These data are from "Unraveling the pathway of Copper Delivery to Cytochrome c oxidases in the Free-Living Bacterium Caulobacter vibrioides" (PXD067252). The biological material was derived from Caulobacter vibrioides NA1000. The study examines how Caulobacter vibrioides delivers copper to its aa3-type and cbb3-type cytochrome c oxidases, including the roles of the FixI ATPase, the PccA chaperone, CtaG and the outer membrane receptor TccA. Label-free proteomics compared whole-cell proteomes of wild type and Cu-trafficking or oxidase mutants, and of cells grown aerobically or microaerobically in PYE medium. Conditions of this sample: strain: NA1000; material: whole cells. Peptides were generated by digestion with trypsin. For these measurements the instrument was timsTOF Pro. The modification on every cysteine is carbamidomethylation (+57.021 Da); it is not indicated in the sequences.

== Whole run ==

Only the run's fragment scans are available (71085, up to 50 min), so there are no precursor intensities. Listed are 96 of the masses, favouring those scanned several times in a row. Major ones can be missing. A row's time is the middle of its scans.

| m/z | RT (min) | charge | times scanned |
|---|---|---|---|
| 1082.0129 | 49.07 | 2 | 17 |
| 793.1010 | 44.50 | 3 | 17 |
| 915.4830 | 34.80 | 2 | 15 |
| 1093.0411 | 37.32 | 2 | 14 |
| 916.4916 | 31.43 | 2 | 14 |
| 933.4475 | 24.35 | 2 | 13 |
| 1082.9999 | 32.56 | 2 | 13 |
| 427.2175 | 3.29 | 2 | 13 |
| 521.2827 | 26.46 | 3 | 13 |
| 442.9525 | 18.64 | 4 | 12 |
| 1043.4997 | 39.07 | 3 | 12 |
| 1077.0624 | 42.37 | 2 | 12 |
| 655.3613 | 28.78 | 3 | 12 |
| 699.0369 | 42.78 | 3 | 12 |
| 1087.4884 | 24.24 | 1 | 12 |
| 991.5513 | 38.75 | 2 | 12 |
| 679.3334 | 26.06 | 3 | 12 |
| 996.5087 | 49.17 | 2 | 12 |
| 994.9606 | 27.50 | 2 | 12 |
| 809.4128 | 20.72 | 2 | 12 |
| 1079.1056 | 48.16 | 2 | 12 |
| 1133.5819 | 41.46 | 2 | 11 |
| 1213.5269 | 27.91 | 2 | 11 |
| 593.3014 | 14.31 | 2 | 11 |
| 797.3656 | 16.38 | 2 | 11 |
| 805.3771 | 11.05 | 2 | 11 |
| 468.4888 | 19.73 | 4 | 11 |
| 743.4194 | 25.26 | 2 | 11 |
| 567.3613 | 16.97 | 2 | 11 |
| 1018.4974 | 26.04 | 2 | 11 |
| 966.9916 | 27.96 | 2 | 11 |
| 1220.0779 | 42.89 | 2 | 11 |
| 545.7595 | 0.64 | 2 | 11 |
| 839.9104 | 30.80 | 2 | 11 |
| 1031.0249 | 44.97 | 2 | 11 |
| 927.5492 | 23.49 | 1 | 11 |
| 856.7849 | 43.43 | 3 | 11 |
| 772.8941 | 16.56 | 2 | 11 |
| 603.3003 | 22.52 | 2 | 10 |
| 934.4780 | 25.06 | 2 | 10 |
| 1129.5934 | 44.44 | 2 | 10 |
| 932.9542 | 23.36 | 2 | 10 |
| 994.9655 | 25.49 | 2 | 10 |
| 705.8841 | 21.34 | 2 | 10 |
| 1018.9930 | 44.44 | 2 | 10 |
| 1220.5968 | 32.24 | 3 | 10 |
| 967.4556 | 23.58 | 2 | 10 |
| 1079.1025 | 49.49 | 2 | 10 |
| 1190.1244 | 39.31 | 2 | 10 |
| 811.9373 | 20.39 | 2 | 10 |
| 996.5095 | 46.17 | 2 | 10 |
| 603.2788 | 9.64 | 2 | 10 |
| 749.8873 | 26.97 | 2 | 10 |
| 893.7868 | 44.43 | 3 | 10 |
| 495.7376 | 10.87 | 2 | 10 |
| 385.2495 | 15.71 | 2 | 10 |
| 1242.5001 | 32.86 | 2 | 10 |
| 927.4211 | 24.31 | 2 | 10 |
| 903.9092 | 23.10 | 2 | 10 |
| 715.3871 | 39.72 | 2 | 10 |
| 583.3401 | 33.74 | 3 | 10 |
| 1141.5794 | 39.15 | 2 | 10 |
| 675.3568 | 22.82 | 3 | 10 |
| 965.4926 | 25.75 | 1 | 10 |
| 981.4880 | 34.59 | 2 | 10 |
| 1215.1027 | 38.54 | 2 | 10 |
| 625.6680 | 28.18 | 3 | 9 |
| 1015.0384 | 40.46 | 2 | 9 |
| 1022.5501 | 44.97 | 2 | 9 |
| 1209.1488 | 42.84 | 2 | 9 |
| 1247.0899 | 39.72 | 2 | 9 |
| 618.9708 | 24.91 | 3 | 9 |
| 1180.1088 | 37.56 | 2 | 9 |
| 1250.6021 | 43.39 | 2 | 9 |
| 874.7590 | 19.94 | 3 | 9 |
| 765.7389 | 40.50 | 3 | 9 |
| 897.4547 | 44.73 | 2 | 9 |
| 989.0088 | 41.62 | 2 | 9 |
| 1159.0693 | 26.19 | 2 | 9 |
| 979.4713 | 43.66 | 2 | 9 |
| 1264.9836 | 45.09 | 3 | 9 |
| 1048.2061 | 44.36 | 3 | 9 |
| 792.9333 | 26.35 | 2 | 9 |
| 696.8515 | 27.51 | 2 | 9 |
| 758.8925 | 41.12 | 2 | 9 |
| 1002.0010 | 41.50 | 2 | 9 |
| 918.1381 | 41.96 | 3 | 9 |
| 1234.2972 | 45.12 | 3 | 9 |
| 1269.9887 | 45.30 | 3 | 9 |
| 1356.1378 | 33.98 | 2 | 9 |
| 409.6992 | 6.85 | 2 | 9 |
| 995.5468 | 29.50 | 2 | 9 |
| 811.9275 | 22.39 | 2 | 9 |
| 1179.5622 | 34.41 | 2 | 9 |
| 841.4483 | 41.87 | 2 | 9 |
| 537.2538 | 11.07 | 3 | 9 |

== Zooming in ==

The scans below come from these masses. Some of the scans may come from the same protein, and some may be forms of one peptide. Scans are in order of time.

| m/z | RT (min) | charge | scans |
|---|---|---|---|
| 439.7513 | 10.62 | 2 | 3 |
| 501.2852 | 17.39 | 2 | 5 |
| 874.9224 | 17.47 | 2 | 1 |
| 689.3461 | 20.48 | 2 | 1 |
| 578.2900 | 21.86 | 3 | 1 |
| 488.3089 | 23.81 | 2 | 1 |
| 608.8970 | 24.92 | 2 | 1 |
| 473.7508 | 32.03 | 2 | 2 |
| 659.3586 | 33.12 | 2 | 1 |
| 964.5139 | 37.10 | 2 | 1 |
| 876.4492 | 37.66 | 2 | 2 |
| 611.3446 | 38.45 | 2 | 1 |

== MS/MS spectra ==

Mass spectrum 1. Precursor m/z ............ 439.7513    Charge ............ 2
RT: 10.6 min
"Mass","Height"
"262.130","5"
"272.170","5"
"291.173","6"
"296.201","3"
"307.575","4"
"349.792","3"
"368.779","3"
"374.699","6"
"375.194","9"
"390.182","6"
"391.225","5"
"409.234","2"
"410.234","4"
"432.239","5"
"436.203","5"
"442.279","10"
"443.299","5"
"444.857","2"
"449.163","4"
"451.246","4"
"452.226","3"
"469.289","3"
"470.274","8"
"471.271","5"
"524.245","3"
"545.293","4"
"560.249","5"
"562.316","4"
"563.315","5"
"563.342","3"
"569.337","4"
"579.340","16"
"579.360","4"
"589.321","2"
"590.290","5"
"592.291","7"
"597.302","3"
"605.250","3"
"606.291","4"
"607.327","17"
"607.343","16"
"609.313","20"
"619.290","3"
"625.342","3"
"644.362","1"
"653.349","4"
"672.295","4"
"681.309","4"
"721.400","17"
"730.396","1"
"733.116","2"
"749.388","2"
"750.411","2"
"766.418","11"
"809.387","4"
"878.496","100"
Possible peptides:
#1 LRAEHPR | 90%
Identified fragments: 272.170 [y2] | 409.234 [y3] | 609.313 [y5] | 470.274 [b4] | 607.327 [b5] | 391.225 [y3-H2O] | 592.291 [y5-NH3] | 374.699 [y6-NH3²⁺] | 589.321 [b5-H2O] | 442.279 [a4] | 579.340 [a5] | 878.496 [precursor]

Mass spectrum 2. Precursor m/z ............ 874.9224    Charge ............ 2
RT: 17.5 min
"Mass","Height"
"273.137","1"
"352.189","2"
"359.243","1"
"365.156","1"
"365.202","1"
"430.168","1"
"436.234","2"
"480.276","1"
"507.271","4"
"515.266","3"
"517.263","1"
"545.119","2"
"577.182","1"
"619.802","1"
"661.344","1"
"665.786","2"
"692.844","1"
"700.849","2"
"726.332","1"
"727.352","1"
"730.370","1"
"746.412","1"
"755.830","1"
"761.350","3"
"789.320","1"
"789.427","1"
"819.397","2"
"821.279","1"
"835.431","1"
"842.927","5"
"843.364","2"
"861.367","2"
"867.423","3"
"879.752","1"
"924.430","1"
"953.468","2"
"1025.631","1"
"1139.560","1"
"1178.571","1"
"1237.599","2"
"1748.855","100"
Possible peptides:
#1 VQHAAM(ox)AAQVHDDIAR | 90%
Identified fragments: 359.243 [y3] | 953.468 [y8] | 692.844 [y13²⁺] | 761.350 [y14²⁺] | 365.202 [b3] | 436.234 [b4] | 507.271 [b5] | 924.430 [b9] | 661.344 [b7-CH4SO] | 1748.855 [precursor]

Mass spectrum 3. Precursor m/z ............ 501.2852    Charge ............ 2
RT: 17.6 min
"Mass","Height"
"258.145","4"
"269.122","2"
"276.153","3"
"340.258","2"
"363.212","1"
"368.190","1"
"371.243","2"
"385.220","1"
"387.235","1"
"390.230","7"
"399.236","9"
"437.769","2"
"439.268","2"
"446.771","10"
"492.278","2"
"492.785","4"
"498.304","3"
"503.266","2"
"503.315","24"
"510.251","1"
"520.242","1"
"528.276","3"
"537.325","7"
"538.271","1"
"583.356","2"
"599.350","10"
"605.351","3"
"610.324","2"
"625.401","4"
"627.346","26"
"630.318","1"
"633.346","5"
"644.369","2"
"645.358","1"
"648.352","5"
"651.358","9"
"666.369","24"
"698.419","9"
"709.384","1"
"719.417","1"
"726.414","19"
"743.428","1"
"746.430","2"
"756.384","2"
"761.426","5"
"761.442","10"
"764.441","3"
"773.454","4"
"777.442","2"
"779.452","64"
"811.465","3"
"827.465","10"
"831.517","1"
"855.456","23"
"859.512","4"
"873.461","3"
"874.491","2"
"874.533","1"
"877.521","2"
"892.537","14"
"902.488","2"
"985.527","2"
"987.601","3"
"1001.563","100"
Possible peptides:
#1 VERLEVEK | 99%
Identified fragments: 276.153 [y2] | 773.454 [y6] | 387.235 [y6²⁺] | 902.488 [y7] | 385.220 [b3] | 498.304 [b4] | 627.346 [b5] | 726.414 [b6] | 855.456 [b7] | 258.145 [y2-H2O] | 368.190 [b3-NH3] | 610.324 [b5-NH3] | 709.384 [b6-NH3] | 599.350 [a5] | 698.419 [a6] | 827.465 [a7] | 492.278 [precursor-H2O²⁺] | 1001.563 [precursor] | 399.236 [internal ERL] | 528.276 [internal ERLE]

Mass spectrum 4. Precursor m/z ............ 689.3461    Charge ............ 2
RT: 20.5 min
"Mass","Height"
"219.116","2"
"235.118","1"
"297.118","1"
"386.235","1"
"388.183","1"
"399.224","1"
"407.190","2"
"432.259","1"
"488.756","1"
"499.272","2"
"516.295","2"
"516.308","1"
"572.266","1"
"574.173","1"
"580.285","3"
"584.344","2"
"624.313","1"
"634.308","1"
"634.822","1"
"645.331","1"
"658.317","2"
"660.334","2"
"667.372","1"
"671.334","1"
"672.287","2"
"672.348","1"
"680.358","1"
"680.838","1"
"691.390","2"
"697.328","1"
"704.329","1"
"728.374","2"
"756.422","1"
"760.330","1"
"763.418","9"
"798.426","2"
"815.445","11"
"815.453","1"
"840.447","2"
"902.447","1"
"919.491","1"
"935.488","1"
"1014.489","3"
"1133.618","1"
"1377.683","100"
Possible peptides:
#1 AFGATDAVEQGRR | 90%
Identified fragments: 516.295 [y4] | 645.331 [y5] | 815.445 [y7] | 580.285 [y11²⁺] | 219.116 [b2] | 499.272 [y4-NH3] | 798.426 [y7-NH3] | 399.224 [y7-H2O²⁺] | 1014.489 [y9-NH3] | 680.838 [precursor-NH3²⁺]

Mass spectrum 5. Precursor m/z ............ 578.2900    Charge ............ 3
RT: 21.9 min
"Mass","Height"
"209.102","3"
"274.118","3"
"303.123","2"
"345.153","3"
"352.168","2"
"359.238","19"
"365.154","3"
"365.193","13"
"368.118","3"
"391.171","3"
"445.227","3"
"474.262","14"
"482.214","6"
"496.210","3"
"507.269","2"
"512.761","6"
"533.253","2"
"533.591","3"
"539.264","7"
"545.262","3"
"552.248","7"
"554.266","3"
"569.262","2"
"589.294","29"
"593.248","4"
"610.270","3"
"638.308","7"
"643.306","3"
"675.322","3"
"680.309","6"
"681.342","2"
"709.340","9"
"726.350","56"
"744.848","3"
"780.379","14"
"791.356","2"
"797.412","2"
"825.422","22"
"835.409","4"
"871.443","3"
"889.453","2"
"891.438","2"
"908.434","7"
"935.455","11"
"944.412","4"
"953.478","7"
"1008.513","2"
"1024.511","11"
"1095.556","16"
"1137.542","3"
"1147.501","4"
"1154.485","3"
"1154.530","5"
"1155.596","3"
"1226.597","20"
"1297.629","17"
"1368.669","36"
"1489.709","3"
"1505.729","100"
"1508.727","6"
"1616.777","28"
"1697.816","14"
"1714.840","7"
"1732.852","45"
Relative to scan 2, the neutral mass is about 15.98 Da lighter. Recurring here: scan 2's b3, b5, y3 and y8. Moved by the same mass: scan 2's b9 to 908.434.
Possible peptides:
#1 VQHAAMAAQVHDDIAR | 99%
Identified fragments: 359.238 [y3] | 474.262 [y4] | 589.294 [y5] | 726.350 [y6] | 825.422 [y7] | 953.478 [y8] | 1024.511 [y9] | 512.761 [y9²⁺] | 1095.556 [y10] | 1226.597 [y11] | 1297.629 [y12] | 1368.669 [y13] | 1505.729 [y14] | 545.262 [y15³⁺] | 365.193 [b3] | 507.269 [b5] | 638.308 [b6] | 709.340 [b7] | 780.379 [b8] | 908.434 [b9] | 935.455 [y8-H2O] | 744.848 [y14-NH3²⁺] | 1616.777 [y15-NH3] | 1732.852 [precursor] | 209.102 [internal HA] | 368.118 [internal HDD]

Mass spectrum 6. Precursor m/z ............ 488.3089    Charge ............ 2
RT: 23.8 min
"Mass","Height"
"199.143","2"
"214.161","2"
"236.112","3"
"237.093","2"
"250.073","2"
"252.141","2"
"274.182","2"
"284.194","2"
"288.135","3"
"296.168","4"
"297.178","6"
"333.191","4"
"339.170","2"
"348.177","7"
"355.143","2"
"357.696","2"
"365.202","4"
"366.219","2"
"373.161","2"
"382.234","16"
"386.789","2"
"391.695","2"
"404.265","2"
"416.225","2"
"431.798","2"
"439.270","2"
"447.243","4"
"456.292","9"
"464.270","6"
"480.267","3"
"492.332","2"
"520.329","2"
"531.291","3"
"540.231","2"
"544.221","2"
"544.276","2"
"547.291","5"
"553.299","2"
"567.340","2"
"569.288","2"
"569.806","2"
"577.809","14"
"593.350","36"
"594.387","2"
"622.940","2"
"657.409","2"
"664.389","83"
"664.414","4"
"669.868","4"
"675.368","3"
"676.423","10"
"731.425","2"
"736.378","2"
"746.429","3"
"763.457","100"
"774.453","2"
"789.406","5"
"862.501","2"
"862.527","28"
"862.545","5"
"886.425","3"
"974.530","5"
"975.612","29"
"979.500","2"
Possible peptides:
#1 IVVAHRPAL | 99%
Identified fragments: 456.292 [y4] | 593.350 [y5] | 297.178 [y5²⁺] | 664.389 [y6] | 763.457 [y7] | 382.234 [y7²⁺] | 862.527 [y8] | 520.329 [b5] | 676.423 [b6] | 439.270 [y4-NH3] | 746.429 [y7-NH3] | 492.332 [a5] | 975.612 [precursor] | 199.143 [internal VV] | 365.202 [internal AHR] | 464.270 [internal VAHR]

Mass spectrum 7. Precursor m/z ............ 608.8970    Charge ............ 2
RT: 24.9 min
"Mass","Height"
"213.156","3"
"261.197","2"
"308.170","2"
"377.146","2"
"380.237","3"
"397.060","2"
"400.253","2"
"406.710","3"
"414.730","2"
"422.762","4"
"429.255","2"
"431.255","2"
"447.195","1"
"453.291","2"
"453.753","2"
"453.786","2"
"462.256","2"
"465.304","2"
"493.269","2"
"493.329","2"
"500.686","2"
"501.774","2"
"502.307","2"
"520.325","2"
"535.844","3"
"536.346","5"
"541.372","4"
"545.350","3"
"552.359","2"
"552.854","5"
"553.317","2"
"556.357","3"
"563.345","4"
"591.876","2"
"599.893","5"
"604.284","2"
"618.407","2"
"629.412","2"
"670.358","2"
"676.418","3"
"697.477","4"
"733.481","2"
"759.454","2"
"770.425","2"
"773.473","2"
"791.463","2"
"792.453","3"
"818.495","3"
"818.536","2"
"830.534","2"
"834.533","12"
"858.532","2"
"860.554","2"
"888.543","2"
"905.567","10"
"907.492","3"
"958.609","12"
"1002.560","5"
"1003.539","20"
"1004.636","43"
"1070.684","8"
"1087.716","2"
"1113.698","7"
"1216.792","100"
Against scan 6, this peptide measures about 241.18 Da heavier. Shared peaks include scan 6's b5 and b6. Shifted by that mass: scan 6's y4 to 697.477 (y6 here), y5 to 834.533 (y7 here), y6 to 905.567 (y8 here), y7 to 1004.636 (y9 here).
Possible peptides:
#1 IVVAHRPALLK | 99%
Identified fragments: 541.372 [y5] | 697.477 [y6] | 834.533 [y7] | 905.567 [y8] | 453.291 [y8²⁺] | 1004.636 [y9] | 552.359 [y10²⁺] | 213.156 [b2] | 520.325 [b5] | 676.418 [b6] | 773.473 [b7] | 422.762 [b8²⁺] | 1070.684 [b10] | 535.844 [b10²⁺] | 888.543 [y8-NH3] | 502.307 [b5-H2O] | 599.893 [precursor-H2O²⁺] | 1216.792 [precursor] | 308.170 [internal VAH] | 462.256 [internal AHRP]

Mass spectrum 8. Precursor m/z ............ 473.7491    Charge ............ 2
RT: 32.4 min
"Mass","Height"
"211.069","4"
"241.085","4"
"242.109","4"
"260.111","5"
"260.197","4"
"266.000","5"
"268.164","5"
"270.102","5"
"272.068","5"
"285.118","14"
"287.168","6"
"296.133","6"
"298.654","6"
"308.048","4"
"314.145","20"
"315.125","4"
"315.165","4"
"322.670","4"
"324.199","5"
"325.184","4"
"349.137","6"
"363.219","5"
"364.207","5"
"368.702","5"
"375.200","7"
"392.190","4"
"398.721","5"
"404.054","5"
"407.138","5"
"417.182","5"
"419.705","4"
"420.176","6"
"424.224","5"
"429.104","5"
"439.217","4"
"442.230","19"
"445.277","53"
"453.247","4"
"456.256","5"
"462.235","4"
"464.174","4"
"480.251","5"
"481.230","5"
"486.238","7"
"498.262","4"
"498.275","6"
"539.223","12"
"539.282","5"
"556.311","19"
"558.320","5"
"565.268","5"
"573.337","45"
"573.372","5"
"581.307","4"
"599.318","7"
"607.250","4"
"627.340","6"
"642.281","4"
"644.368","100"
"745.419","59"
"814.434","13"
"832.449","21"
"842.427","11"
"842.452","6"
Possible peptides:
#1 NSTAQGQLK | 99%
Identified fragments: 260.197 [y2] | 445.277 [y4] | 573.337 [y5] | 287.168 [y5²⁺] | 644.368 [y6] | 745.419 [y7] | 832.449 [y8] | 556.311 [y5-NH3] | 627.340 [y6-NH3] | 364.207 [y7-H2O²⁺] | 814.434 [y8-H2O] | 285.118 [b3-H2O] | 314.145 [internal QGQ]

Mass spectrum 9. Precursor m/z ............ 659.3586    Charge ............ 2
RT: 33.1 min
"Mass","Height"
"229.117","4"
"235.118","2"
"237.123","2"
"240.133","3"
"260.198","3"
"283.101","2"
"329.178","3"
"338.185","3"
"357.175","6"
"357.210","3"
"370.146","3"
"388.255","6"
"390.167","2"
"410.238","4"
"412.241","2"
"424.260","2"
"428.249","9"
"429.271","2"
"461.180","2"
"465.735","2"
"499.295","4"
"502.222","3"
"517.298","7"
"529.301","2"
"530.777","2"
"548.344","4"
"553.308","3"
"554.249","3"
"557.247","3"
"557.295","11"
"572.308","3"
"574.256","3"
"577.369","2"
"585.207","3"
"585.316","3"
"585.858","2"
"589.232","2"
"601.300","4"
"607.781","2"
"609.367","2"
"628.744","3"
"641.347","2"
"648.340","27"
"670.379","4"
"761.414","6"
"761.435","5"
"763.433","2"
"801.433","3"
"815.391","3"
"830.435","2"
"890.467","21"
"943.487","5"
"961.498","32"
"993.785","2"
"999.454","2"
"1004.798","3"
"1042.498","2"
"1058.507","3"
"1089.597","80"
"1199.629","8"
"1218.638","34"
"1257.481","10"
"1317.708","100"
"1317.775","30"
Possible peptides:
#1 VEKAEIMEQIK | 99%
Identified fragments: 260.198 [y2] | 388.255 [y3] | 517.298 [y4] | 648.340 [y5] | 761.414 [y6] | 890.467 [y7] | 961.498 [y8] | 1089.597 [y9] | 1218.638 [y10] | 229.117 [b2] | 357.210 [b3] | 428.249 [b4] | 557.295 [b5] | 670.379 [b6] | 801.433 [b7] | 465.735 [b8²⁺] | 1058.507 [b9] | 499.295 [y4-H2O] | 943.487 [y8-H2O] | 601.300 [y10-NH3²⁺] | 410.238 [b4-H2O] | 529.301 [a5] | 1317.708 [precursor]

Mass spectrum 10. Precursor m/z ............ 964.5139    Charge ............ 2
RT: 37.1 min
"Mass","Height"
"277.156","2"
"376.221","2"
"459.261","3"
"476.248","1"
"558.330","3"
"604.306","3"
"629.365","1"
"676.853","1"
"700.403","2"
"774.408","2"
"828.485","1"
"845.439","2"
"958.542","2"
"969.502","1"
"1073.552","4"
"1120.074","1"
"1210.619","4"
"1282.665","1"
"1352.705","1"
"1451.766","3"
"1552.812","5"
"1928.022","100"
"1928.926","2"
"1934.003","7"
Possible peptides:
#1 YLVTVAAHDLAAVQTAER | 99%
Identified fragments: 476.248 [y4] | 604.306 [y5] | 774.408 [y7] | 845.439 [y8] | 958.542 [y9] | 1073.552 [y10] | 1210.619 [y11] | 1352.705 [y13] | 676.853 [y13²⁺] | 1451.766 [y14] | 1552.812 [y15] | 277.156 [b2] | 376.221 [b3] | 459.261 [b4-H2O] | 558.330 [b5-H2O] | 629.365 [b6-H2O] | 700.403 [b7-H2O] | 1928.022 [precursor]

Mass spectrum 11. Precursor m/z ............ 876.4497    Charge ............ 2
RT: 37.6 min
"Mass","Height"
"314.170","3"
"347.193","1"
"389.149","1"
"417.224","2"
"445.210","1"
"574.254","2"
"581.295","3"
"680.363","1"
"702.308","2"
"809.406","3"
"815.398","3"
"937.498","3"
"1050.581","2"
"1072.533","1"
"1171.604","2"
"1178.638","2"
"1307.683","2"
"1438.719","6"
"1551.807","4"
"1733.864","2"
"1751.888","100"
Possible peptides:
#1 AEIMEQIKEVYAEAK | 99%
Identified fragments: 347.193 [y3] | 581.295 [y5] | 680.363 [y6] | 809.406 [y7] | 937.498 [y8] | 1050.581 [y9] | 1178.638 [y10] | 1307.683 [y11] | 1438.719 [y12] | 1551.807 [y13] | 314.170 [b3] | 445.210 [b4] | 574.254 [b5] | 702.308 [b6] | 815.398 [b7] | 1072.533 [b9] | 1171.604 [b10] | 1751.888 [precursor] | 389.149 [internal MEQ]

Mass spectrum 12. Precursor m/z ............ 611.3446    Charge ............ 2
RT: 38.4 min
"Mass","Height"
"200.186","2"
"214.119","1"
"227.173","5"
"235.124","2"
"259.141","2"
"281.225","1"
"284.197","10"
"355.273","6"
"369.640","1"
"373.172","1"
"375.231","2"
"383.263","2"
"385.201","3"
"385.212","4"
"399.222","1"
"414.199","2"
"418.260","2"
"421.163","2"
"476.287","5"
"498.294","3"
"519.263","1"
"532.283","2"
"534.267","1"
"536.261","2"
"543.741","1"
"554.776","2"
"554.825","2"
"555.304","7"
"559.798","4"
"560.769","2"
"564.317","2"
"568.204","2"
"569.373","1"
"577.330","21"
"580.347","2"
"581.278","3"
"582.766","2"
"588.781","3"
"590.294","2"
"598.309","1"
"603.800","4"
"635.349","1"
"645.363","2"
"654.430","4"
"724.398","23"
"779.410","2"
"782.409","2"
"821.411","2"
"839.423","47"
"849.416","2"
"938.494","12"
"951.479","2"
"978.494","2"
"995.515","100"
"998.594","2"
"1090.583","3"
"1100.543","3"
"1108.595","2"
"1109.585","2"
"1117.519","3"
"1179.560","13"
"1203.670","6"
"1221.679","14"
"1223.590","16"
Possible peptides:
#1 LIGVDFTTVTR | 99%
Identified fragments: 375.231 [y3] | 476.287 [y4] | 577.330 [y5] | 724.398 [y6] | 839.423 [y7] | 938.494 [y8] | 995.515 [y9] | 1108.595 [y10] | 227.173 [b2] | 284.197 [b3] | 383.263 [b4] | 498.294 [b5] | 645.363 [b6] | 259.141 [y2-NH3] | 821.411 [y7-H2O] | 978.494 [y9-NH3] | 1090.583 [y10-H2O] | 355.273 [a4] | 1221.679 [precursor]

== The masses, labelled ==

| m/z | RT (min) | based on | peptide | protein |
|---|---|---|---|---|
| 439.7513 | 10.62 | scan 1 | LRAEHPR | Thiamine monophosphate synthase TenI (A0A0H3CDD5) |
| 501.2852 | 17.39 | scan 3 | VERLEVEK | CCNA_03428 |
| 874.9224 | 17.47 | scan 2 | VQHAAM(ox)AAQVHDDIAR | cdzA |
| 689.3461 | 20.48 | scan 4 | AFGATDAVEQGRR | Thiamine monophosphate synthase TenI (A0A0H3CDD5) |
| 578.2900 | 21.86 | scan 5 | VQHAAMAAQVHDDIAR | cdzA |
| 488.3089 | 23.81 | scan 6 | IVVAHRPAL | cdzA |
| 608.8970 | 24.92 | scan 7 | IVVAHRPALLK | cdzA |
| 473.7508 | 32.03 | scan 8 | NSTAQGQLK | CCNA_03428 |
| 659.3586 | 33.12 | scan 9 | VEKAEIMEQIK | CCNA_03428 |
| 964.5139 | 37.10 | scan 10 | YLVTVAAHDLAAVQTAER | Thiamine monophosphate synthase TenI (A0A0H3CDD5) |
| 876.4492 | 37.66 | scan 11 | AEIMEQIKEVYAEAK | CCNA_03428 |
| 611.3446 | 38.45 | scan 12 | LIGVDFTTVTR | ARO8 family aminotransferase/HTH DNA-binding protein (A0A0H3CE95) |

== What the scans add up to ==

- Scans 1, 4 and 10: 3 peptides of Thiamine monophosphate synthase TenI (CCNA_03862, A0A0H3CDD5). These scans cover residues 59-71 and 113-137 of its 206 residues.
- Scans 2, 5, 6 and 7: 3 peptides of Type I secretion protein CdzA, transmembrane ATPase/peptidase (cdzA, A0A0H3C646). These scans cover residues 605-620 and 686-696 of its 726 residues.
- Scans 3, 8, 9 and 11: 4 peptides of UPF0335 protein CCNA_03428 (CCNA_03428, B8H4R9). These scans cover residues 13-21 and 27-49 of its 89 residues.